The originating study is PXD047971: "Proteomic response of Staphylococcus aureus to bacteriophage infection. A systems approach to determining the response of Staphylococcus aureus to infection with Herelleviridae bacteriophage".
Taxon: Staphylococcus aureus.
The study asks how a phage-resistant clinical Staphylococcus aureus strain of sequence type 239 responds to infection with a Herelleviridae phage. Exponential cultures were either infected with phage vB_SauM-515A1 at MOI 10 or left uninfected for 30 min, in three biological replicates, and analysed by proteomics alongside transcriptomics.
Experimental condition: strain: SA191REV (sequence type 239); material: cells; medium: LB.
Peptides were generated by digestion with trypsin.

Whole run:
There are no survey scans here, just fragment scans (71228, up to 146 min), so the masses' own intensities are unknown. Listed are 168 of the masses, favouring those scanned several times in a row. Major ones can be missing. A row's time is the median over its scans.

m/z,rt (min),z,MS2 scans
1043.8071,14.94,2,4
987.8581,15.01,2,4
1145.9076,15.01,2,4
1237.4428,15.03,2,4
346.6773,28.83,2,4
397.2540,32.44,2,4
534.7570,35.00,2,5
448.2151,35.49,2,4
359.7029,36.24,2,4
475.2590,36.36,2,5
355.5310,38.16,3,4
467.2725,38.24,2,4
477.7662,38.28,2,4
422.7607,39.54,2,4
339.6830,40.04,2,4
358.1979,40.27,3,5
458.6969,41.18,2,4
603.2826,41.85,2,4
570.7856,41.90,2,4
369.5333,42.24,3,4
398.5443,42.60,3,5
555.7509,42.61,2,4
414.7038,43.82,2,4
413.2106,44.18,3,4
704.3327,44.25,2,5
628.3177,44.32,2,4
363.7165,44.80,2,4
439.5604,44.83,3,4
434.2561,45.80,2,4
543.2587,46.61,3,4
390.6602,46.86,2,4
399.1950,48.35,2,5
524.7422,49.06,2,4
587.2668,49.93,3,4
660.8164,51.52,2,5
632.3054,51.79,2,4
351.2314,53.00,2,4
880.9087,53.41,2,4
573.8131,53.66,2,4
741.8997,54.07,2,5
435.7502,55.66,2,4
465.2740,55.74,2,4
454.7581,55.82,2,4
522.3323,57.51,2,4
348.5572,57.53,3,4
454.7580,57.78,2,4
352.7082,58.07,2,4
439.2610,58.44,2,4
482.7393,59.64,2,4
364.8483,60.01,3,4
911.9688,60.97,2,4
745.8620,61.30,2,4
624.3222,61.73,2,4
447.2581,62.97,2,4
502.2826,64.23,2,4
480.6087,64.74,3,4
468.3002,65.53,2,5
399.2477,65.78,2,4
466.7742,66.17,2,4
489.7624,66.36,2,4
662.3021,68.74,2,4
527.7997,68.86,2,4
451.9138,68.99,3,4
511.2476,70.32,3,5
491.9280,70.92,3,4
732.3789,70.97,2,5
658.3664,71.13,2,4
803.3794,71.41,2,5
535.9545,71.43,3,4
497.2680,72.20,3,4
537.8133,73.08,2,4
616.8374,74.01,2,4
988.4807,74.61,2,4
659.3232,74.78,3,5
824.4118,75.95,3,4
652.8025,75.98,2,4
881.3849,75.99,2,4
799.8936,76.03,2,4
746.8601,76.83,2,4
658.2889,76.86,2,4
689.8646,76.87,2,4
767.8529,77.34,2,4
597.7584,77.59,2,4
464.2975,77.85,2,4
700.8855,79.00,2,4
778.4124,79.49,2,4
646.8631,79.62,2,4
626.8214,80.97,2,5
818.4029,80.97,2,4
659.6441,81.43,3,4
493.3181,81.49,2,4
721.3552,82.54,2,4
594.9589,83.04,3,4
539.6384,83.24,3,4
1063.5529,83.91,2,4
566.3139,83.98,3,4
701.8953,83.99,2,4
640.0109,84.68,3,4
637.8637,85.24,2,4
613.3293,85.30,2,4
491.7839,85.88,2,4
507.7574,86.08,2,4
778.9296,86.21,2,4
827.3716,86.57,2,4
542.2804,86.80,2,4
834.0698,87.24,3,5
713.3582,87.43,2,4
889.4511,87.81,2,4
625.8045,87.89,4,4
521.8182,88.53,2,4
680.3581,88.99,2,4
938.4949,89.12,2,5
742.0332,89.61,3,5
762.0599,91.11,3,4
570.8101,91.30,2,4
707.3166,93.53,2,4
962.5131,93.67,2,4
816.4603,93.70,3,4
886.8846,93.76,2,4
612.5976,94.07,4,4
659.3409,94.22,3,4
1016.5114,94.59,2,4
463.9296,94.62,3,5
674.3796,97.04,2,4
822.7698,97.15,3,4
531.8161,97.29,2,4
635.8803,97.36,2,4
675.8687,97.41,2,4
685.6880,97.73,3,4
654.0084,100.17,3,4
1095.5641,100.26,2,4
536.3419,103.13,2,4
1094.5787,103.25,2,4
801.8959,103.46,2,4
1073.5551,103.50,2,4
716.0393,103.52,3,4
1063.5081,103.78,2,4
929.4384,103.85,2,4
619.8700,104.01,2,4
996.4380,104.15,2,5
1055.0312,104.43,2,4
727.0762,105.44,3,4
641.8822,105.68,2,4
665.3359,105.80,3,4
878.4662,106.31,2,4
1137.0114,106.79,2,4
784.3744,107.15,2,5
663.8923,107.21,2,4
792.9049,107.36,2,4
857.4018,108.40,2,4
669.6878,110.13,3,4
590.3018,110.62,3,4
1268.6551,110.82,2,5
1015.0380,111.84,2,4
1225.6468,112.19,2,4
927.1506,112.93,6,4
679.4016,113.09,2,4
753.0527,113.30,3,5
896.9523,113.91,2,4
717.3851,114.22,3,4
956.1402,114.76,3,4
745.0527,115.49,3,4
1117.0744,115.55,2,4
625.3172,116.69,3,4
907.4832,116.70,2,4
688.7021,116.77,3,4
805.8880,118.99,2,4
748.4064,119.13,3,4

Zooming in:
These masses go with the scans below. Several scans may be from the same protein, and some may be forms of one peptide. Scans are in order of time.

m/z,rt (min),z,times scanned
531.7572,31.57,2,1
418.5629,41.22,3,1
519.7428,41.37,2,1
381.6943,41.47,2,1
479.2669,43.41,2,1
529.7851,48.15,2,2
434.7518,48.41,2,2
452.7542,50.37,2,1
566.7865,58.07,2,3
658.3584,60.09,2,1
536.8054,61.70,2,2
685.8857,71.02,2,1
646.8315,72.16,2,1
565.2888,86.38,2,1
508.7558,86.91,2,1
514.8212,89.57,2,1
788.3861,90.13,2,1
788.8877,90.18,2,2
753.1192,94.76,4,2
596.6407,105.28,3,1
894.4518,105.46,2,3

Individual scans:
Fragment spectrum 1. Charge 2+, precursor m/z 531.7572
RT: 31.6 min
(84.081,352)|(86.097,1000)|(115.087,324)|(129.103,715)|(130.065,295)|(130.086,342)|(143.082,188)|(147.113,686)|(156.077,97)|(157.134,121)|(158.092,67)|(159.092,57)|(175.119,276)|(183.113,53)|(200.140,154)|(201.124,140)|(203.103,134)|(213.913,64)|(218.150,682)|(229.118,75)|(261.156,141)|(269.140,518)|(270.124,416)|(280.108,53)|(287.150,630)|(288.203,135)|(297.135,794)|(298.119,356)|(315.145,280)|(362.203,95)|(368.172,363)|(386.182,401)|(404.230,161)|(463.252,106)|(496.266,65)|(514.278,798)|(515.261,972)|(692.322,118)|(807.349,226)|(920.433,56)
Interpreted peaks: y1 +K at 147.11, y2 +N at 261.16, y3 +T at 362.20, y4 +T at 463.25, y6 +ND at 692.32, y7 +D at 807.35, y8 +I at 920.43, b2 +AA at 143.08, y1-H2O at 129.10, y1-NH3 at 130.09, a2 at 115.09, imm(K-NH3) at 84.08, imm(L/I) at 86.10
Hits:
  AAIDNDTTNK: 0.99
From: N-acetylglucosamine-6-phosphate deacetylase (nagA, A0A850G331)

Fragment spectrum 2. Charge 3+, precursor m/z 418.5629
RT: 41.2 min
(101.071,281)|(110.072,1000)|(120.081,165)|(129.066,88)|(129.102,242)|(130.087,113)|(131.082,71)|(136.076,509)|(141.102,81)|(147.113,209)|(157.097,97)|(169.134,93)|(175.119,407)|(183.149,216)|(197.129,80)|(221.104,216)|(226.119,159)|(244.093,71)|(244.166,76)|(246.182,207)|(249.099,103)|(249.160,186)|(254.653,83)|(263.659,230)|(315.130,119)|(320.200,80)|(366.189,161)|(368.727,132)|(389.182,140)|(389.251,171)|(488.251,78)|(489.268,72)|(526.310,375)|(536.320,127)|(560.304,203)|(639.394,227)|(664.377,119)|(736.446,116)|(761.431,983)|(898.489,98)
Interpreted peaks: y1 +R at 175.12, y4 +YVV at 536.32, y5 +Q at 664.38, y6 +P at 761.43, y7 +H at 898.49, b2 +VG at 157.10, a2 at 129.10, GA internal at 129.07, PQ internal at 226.12, PQY internal at 389.18, PQYV internal at 488.25, imm(Q) at 101.07, imm(H) at 110.07, imm(Y) at 136.08
Hits:
  VGAQHPQYVVR: 0.99
From: N-acetylglucosamine-6-phosphate deacetylase (nagA, A0A850G331)

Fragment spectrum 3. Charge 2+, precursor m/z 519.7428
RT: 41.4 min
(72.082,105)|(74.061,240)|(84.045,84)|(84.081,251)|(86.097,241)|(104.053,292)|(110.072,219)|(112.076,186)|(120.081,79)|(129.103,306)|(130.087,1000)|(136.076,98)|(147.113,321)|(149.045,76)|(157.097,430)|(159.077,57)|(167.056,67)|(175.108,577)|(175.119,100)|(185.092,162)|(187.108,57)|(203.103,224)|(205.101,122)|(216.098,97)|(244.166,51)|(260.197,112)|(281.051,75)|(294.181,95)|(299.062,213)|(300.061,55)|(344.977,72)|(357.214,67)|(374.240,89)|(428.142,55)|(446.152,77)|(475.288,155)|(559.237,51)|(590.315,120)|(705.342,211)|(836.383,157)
Interpreted peaks: y1 +K at 147.11, y2 +L at 260.20, y3 +N at 374.24, y4 +T at 475.29, y5 +D at 590.32, y6 +D at 705.34, y7 +M at 836.38, b2 +TT at 203.10, y1-H2O at 129.10, y1-NH3 at 130.09, y3-NH3 at 357.21, b2-H2O at 185.09, a1 at 74.06, a2 at 175.11, TN internal at 216.10, DDTN internal at 446.15, imm(K-NH3) at 84.08, imm(L/I) at 86.10, imm(M) at 104.05
Hits:
  TTMDDTNLK: 0.99
From: Methionyl-tRNA formyltransferase (fmt, A0A380DYN4)

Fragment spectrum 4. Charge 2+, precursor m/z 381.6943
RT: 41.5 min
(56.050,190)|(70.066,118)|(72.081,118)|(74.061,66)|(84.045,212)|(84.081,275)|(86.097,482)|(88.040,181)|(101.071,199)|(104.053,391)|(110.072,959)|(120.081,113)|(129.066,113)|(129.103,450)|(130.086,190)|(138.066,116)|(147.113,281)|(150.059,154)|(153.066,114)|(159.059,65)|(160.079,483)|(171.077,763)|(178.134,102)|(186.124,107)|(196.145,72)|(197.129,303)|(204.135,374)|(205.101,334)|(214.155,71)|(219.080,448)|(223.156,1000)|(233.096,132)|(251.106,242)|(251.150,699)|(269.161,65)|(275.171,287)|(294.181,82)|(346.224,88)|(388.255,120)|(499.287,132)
Interpreted peaks: y1 +K at 147.11, y2 +G at 204.14, y3 +A at 275.17, y4 +L at 388.26, y1-H2O at 129.10, y1-NH3 at 130.09, y2-H2O at 186.12, y5-NH3 at 499.29, a1 at 88.04, a2 at 219.08, imm(Q-NH3) at 84.05, imm(K-NH3) at 84.08, imm(L/I) at 86.10, imm(Q) at 101.07, imm(M) at 104.05
Hits:
  DMQLAGK: 0.98
From: Methionyl-tRNA formyltransferase (fmt, A0A380DYN4)

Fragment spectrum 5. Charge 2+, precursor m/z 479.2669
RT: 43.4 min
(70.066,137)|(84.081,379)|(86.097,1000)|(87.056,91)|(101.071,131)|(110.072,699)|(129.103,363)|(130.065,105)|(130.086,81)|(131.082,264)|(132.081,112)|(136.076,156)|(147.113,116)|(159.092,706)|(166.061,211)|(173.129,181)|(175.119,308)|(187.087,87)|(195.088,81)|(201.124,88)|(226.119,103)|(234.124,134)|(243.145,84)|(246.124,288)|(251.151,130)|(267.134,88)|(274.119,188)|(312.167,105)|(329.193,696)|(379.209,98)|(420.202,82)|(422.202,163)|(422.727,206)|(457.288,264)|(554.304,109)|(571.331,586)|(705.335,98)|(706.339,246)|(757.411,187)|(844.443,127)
Interpreted peaks: y1 +R at 175.12, y3 +PG at 329.19, y4 +K at 457.29, y5 +N at 571.33, y6 +W at 757.41, y6^2 at 379.21, y7 +S at 844.44, y7^2 at 422.73, b2 +IS at 201.12, y3-NH3 at 312.17, y5-NH3 at 554.30, a2 at 173.13, NK internal at 243.15, SW-CO internal at 246.12, SW internal at 274.12, imm(P) at 70.07, imm(K-NH3) at 84.08, imm(L/I) at 86.10, imm(N) at 87.06, imm(W) at 159.09
Hits:
  ISWNKPGR: 0.99
From: Methionyl-tRNA formyltransferase (fmt, A0A380DYN4)

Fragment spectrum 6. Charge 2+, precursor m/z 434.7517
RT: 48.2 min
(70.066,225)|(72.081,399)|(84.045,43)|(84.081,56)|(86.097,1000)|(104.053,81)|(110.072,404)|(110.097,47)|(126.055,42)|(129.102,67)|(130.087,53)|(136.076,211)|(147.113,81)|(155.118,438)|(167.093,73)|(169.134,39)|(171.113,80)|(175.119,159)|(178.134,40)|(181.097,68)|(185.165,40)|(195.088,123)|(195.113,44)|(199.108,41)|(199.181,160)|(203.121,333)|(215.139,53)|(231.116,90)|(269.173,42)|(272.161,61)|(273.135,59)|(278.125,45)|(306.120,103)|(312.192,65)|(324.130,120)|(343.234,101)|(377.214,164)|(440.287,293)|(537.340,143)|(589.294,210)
Interpreted peaks: y1 +K at 147.11, y3 +PV at 343.23, y4 +P at 440.29, y5 +P at 537.34, y5^2 at 269.17, b2 +VM at 231.12, y1-H2O at 129.10, y1-NH3 at 130.09, a2 at 203.12, imm(P) at 70.07, imm(V) at 72.08, imm(K-NH3) at 84.08, imm(M) at 104.05
Hits:
  VMTPPPVK: 0.99
From: Methionyl-tRNA formyltransferase (fmt, A0A380DYN4)

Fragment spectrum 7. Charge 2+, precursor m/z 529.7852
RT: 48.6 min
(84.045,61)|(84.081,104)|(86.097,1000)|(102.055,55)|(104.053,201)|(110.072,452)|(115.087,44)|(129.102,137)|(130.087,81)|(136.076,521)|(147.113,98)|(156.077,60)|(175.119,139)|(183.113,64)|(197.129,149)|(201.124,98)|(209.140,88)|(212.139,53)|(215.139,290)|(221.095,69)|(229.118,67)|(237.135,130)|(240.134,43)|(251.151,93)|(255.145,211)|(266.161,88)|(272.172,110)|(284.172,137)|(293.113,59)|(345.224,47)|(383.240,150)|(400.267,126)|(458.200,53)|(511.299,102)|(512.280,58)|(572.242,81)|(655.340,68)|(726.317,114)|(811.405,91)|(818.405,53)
Interpreted peaks: y1 +K at 147.11, y3 +HV at 383.24, b2 +ID at 229.12, y1-H2O at 129.10, y1-NH3 at 130.09, a2 at 201.12, HV-CO internal at 209.14, HV internal at 237.14, IH internal at 251.15, imm(K-NH3) at 84.08, imm(L/I) at 86.10, imm(H) at 110.07, imm(Y) at 136.08
Hits:
  IDNGYIHVK: 0.80
  IDNGYIVHK: 0.10
From: N-acetylglucosamine-6-phosphate deacetylase (nagA, A0A850G331), if the peptide is right

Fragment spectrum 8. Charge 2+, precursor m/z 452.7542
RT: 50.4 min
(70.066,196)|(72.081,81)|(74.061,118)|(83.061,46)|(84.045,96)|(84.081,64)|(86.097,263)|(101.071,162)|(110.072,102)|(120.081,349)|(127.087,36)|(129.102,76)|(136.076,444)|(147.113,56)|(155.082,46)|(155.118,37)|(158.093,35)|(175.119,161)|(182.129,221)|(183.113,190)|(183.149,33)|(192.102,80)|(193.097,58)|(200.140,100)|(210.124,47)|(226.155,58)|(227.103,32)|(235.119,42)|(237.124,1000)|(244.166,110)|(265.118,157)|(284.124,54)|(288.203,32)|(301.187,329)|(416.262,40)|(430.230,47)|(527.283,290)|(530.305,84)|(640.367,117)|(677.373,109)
Interpreted peaks: y1 +R at 175.12, y2 +I at 288.20, y3 +Q at 416.26, y4 +N at 530.31, y5 +F at 677.37, y1-NH3 at 158.09, b2-H2O at 210.12, a1 at 101.07, a2 at 200.14, imm(V) at 72.08, imm(Q-NH3) at 84.05, imm(L/I) at 86.10, imm(F) at 120.08
Hits:
  QVFNQIR: 0.99
From: Methionyl-tRNA formyltransferase (fmt, A0A380DYN4)

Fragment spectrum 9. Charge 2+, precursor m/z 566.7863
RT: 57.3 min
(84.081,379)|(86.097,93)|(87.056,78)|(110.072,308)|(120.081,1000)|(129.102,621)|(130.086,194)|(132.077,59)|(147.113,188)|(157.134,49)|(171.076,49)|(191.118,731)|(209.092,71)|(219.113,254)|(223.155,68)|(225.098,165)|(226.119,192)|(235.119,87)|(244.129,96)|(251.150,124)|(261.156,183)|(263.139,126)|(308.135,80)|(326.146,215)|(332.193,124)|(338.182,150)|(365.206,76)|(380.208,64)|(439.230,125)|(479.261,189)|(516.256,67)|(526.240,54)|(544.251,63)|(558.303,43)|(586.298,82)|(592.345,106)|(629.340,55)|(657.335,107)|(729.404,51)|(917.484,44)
Interpreted peaks: a2 at 157.13, imm(L/I) at 86.10
Hits:
  ALSEMTPEVR: 0.60
  something else: 0.40
From: Cell division protein DivIB (divIB, A0AAN1ZNK3), if the peptide is right

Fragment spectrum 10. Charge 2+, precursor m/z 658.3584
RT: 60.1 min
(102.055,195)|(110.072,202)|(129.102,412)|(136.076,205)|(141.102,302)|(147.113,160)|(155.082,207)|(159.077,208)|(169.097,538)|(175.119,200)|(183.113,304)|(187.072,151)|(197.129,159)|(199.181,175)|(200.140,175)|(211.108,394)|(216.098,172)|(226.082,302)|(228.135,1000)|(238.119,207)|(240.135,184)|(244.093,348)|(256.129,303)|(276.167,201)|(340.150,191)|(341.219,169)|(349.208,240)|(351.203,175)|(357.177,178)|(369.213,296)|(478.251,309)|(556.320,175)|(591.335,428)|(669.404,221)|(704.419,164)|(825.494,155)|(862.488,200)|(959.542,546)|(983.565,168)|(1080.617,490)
Interpreted peaks: y1 +K at 147.11, y3 +TT at 349.21, y4 +E at 478.25, y5 +I at 591.34, y6 +I at 704.42, y8 +GT at 862.49, y9 +P at 959.54, b2 +IN at 228.14, b3 +E at 357.18, y1-H2O at 129.10, b2-NH3 at 211.11, b3-NH3 at 340.15, a2 at 200.14, PGT-H2O internal at 238.12, PGT internal at 256.13, PGTI internal at 369.21, imm(E) at 102.06
Hits:
  INEPGTIIETTK: 0.99
From: Methionyl-tRNA formyltransferase (fmt, A0A380DYN4)

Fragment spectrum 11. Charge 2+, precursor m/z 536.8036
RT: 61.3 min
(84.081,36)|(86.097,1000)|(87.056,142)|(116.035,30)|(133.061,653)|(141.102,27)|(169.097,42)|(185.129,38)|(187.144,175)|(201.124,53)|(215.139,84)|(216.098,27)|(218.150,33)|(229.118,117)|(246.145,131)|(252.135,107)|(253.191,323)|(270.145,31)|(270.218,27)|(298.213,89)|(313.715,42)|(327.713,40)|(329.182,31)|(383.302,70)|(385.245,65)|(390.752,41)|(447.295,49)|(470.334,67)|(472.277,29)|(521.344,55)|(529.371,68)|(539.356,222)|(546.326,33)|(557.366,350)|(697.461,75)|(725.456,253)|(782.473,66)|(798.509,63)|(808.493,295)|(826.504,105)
Interpreted peaks: y2 +AK at 218.15, y5 +TNI at 546.33, b2 +ID at 229.12, a2 at 201.12, LTN internal at 329.18, imm(K-NH3) at 84.08, imm(L/I) at 86.10, imm(N) at 87.06
Hits:
  IDNALTNIAK: 0.90
From: N-acetylglucosamine-6-phosphate deacetylase (nagA, A0A850G331)

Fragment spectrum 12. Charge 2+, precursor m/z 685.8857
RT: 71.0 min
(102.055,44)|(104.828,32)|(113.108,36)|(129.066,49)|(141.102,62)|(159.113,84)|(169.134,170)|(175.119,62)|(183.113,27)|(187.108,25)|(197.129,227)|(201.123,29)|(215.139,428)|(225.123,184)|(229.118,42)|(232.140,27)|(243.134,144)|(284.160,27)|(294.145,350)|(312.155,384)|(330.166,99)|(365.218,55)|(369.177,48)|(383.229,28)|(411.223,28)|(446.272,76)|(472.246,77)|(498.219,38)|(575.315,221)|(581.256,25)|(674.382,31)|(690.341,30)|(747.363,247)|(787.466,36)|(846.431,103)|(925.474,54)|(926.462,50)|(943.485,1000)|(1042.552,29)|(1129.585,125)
Interpreted peaks: y6 at 674.38, y7 +I at 787.47, b2 +LD at 229.12, a2 at 201.12
Hits:
  LDAGNIISQQAIK: 0.90
From: Methionyl-tRNA formyltransferase (fmt, A0A380DYN4)
Probably co-isolated: EISVPVGDETLGR [z=2] - y1 at 175.12, y2 at 232.14, b2 at 243.13, b3 at 330.17, y4 at 446.27, y5 at 575.32, y6 at 690.34, y7 at 747.36, y8 at 846.43, y9 at 943.49, y10 at 1042.55, y11 at 1129.59

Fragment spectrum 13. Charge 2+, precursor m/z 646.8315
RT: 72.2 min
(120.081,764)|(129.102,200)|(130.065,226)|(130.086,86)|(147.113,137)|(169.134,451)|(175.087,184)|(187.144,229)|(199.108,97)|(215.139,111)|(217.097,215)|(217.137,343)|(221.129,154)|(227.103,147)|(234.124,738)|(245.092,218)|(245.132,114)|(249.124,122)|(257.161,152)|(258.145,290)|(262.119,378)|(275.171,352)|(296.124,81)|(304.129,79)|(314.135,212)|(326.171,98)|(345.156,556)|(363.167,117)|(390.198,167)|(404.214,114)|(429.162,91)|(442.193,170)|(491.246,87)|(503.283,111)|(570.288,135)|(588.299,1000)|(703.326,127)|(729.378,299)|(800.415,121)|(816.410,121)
Interpreted peaks: y1 +K at 147.11, y3 +GA at 275.17, y4 +E at 404.21, y5 +V at 503.28, y7 +PE at 729.38, y8 +A at 800.42, b2 +IM at 245.13, y1-H2O at 129.10, y1-NH3 at 130.09, y3-H2O at 257.16, y3-NH3 at 258.15, a2 at 217.14, PEV internal at 326.17, imm(F) at 120.08
Hits:
  IMTFAPEVEGAK: 0.98
From: N-acetylglucosamine-6-phosphate deacetylase (nagA, A0A850G331)
Probably co-isolated: NFTIIDPTDQK [z=2] - b2 at 262.12, b3 at 363.17, y3 at 390.20, y4 at 491.25, y5 at 588.30, y6 at 703.33, y7 at 816.41

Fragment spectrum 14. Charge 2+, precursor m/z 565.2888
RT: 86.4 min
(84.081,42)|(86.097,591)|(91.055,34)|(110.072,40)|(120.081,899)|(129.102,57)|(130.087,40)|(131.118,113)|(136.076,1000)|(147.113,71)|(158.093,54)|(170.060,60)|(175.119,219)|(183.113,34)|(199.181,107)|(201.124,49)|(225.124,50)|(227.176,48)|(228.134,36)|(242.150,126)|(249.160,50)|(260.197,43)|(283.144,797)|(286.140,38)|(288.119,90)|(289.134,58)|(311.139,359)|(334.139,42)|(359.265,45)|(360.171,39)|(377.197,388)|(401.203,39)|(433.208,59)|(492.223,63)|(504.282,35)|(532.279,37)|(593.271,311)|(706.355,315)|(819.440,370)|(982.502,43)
Interpreted peaks: y1 +R at 175.12, y3 +AM at 377.20, y4 +D at 492.22, y5 +T at 593.27, y6 +I at 706.36, y7 +L at 819.44, y8 +Y at 982.50, b2 +FY at 311.14, y1-NH3 at 158.09, y2-NH3 at 289.13, y3-NH3 at 360.17, a2 at 283.14, LI-CO internal at 199.18, LI internal at 227.18, TDA internal at 288.12, ITDA internal at 401.20, imm(L/I) at 86.10, imm(F) at 120.08, imm(Y) at 136.08
Hits:
  FYLITDAMR: 0.99
From: N-acetylglucosamine-6-phosphate deacetylase (nagA, A0A850G331)

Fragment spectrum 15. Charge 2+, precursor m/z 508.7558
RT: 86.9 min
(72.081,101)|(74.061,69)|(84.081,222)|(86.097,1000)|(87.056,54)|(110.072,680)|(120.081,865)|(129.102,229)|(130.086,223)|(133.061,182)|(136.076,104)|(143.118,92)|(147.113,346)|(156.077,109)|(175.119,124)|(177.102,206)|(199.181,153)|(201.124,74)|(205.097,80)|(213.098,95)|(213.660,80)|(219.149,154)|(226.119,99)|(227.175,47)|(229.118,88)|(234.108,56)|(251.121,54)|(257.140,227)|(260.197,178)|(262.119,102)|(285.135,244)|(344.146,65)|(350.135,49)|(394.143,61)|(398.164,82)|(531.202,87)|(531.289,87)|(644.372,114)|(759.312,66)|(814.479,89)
Interpreted peaks: no ion series assigned
Hits: no peptide assigned

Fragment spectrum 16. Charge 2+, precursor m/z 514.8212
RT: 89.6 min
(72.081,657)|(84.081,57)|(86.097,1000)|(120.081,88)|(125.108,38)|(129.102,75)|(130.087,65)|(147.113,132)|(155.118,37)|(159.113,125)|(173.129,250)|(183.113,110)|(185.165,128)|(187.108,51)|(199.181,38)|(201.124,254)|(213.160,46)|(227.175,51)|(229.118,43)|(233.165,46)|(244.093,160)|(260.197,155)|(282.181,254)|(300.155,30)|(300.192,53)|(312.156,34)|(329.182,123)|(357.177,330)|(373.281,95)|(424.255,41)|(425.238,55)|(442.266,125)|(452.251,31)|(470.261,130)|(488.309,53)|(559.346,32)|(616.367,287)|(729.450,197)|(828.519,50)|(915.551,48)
Interpreted peaks: y1 +K at 147.11, y2 +L at 260.20, y3 +L at 373.28, y4 +D at 488.31, y5 +A at 559.35, y6 +G at 616.37, y7 +L at 729.45, y8 +V at 828.52, y9 +S at 915.55, b2 +LS at 201.12, b3 +V at 300.19, y1-H2O at 129.10, y1-NH3 at 130.09, b2-H2O at 183.11, b3-H2O at 282.18, a2 at 173.13, SV-CO internal at 159.11, VL-CO internal at 185.17, SV internal at 187.11, LL-CO internal at 199.18, VL internal at 213.16, LL internal at 227.18, DL internal at 229.12, GAD internal at 244.09, ADL internal at 300.16, LGAD internal at 357.18, imm(V) at 72.08, imm(K-NH3) at 84.08, imm(L/I) at 86.10
Hits:
  LSVLGADLLK: 0.99
From: Methionyl-tRNA formyltransferase (fmt, A0A380DYN4)

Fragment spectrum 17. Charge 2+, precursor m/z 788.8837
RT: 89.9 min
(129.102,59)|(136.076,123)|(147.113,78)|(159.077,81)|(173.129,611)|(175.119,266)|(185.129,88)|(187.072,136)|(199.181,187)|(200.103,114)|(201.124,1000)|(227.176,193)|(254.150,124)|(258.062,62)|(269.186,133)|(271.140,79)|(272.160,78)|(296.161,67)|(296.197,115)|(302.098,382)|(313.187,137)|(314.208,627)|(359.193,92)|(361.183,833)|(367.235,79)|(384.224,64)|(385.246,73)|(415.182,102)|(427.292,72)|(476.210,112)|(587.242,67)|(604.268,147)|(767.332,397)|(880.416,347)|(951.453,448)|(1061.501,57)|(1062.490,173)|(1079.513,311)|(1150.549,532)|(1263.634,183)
Interpreted peaks: y1 +K at 147.11, b2 +DA at 187.07, b3 +D at 302.10, b4 +L at 415.18, y1-H2O at 129.10, a2 at 159.08
Hits:
  DADLVILDDDMNVK isolated at M+1: 0.50
  something else: 0.50
From: N-acetylglucosamine-6-phosphate deacetylase (nagA, A0A850G331), if the peptide is right

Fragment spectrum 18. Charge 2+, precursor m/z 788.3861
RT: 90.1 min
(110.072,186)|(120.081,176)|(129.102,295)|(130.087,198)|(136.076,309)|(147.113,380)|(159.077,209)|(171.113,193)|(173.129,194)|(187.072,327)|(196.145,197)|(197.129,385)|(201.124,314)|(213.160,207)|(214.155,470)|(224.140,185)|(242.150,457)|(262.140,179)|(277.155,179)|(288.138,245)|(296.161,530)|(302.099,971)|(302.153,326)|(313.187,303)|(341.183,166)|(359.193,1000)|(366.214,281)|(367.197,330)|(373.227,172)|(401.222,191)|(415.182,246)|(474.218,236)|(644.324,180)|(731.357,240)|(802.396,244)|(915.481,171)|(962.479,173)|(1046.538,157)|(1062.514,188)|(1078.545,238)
Interpreted peaks: y1 +K at 147.11, y9 at 1062.51, b2 +DA at 187.07, b3 +D at 302.10, b4 +L at 415.18, y1-H2O at 129.10, y1-NH3 at 130.09, a2 at 159.08
Hits:
  DADLVILDDDMNVK: 0.90
From: N-acetylglucosamine-6-phosphate deacetylase (nagA, A0A850G331)
Probably co-isolated: QLAAIYLASGIDPDK [z=2] - b2 at 242.15, y2 at 262.14, b3 at 313.19, y3 at 359.19, y4 at 474.22, y6 at 644.32, y7 at 731.36, y8 at 802.40, y9 at 915.48, y10 at 1078.55

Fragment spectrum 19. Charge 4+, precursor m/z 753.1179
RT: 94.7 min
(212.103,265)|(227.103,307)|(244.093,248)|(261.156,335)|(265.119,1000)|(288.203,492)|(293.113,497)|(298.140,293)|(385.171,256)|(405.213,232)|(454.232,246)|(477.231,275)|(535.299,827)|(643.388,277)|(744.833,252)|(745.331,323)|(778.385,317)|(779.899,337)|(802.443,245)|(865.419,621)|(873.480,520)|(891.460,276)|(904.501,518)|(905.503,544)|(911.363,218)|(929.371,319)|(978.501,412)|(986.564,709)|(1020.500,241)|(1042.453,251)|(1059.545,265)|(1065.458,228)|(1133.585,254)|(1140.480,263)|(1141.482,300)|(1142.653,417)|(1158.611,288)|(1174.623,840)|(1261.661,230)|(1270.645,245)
Interpreted peaks: y2 +NK at 261.16, y4 +SE at 477.23, y8 at 891.46, y9 +E at 1020.50, y10 +L at 1133.59, y11 +H at 1270.65, b2 +YE at 293.11, a2 at 265.12
Hits:
  YEAEQDVHNAAEIVGIHLEGPFISENK: 0.90
From: N-acetylglucosamine-6-phosphate deacetylase (nagA, A0A850G331)

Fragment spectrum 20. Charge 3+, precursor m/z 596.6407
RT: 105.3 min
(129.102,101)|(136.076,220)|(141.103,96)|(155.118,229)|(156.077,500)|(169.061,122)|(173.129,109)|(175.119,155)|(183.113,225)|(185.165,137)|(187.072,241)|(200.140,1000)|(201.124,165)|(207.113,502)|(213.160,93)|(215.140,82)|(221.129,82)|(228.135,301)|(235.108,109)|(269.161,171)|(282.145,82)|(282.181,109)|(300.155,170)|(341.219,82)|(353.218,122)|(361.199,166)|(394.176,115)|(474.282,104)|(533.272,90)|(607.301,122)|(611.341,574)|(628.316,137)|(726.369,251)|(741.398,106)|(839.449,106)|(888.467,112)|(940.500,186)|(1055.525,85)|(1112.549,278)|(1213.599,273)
Interpreted peaks: y1 +R at 175.12, y2 +W at 361.20, y3 +L at 474.28, y4 +H at 611.34, y5 +D at 726.37, y6 +L at 839.45, y7 +T at 940.50, y8 +D at 1055.53, y9 +G at 1112.55, y10 +T at 1213.60, y10^2 at 607.30, b2 +NL at 228.14, b3 +I at 341.22, a2 at 200.14, IS-CO internal at 173.13, IS-H2O internal at 183.11, IS internal at 201.12, SF-CO internal at 207.11, TL internal at 215.14, SF internal at 235.11
Hits:
  NLISFTGDTLDHLWR: 0.99
From: N-acetylglucosamine-6-phosphate deacetylase (nagA, A0A850G331)

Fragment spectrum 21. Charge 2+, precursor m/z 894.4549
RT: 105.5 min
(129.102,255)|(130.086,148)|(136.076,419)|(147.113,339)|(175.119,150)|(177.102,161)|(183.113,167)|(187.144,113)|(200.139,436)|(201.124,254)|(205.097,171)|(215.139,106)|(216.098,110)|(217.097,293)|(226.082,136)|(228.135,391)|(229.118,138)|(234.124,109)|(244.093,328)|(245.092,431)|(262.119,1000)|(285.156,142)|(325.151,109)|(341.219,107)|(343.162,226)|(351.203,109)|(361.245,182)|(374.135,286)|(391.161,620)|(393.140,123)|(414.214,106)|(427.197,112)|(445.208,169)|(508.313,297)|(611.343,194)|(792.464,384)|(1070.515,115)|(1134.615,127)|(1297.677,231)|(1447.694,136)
The same neutral mass as scan 20, at another charge and at about the same time. Shared peaks include scan 20's b2, b3, y1 and y4.
Interpreted peaks: y1 +R at 175.12, y4 +HLW at 611.34, y12 at 1447.69, b2 +NL at 228.14, b3 +I at 341.22, a2 at 200.14
Hits:
  NLISFTGDTLDHLWR: 0.90
From: N-acetylglucosamine-6-phosphate deacetylase (nagA, A0A850G331)

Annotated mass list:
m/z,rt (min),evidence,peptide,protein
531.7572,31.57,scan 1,AAIDNDTTNK,nagA
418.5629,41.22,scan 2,VGAQHPQYVVR,nagA
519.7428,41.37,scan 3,TTMDDTNLK,fmt
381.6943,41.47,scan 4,DMQLAGK,fmt
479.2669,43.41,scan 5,ISWNKPGR,fmt
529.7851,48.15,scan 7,IDNGYIHVK (uncertain),"nagA, if the peptide is right"
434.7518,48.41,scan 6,VMTPPPVK,fmt
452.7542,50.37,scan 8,QVFNQIR,fmt
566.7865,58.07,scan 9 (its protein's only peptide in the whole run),ALSEMTPEVR (uncertain),"divIB, if the peptide is right (rests on one peptide)"
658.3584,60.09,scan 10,INEPGTIIETTK,fmt
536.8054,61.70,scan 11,IDNALTNIAK,nagA
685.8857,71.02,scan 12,LDAGNIISQQAIK,fmt
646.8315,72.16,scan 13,IMTFAPEVEGAK,nagA
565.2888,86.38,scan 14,FYLITDAMR,nagA
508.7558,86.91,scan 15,unknown,-
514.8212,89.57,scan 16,LSVLGADLLK,fmt
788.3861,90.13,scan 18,DADLVILDDDMNVK,nagA
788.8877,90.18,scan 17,DADLVILDDDMNVK isolated at M+1 (uncertain),"nagA, if the peptide is right"
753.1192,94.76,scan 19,YEAEQDVHNAAEIVGIHLEGPFISENK,nagA
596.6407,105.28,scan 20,NLISFTGDTLDHLWR,nagA
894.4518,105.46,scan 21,NLISFTGDTLDHLWR,nagA

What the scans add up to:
- Scans 1, 2, 11, 13, 14, 18, 19, 20 and 21: 8 peptides of N-acetylglucosamine-6-phosphate deacetylase (nagA, A0A850G331). These scans cover residues 40-49, 112-159, 178-189, 279-287, 330-344 and 368-381 of its 393 residues. Scans 7 and 17 may belong here too.
- Scans 3, 4, 5, 6, 8, 10, 12 and 16: 8 peptides of Methionyl-tRNA formyltransferase (fmt, A0A380DYN4). These scans cover residues 42-49, 142-154, 168-177, 211-225, 235-243, 255-266 and 283-289 of its 425 residues.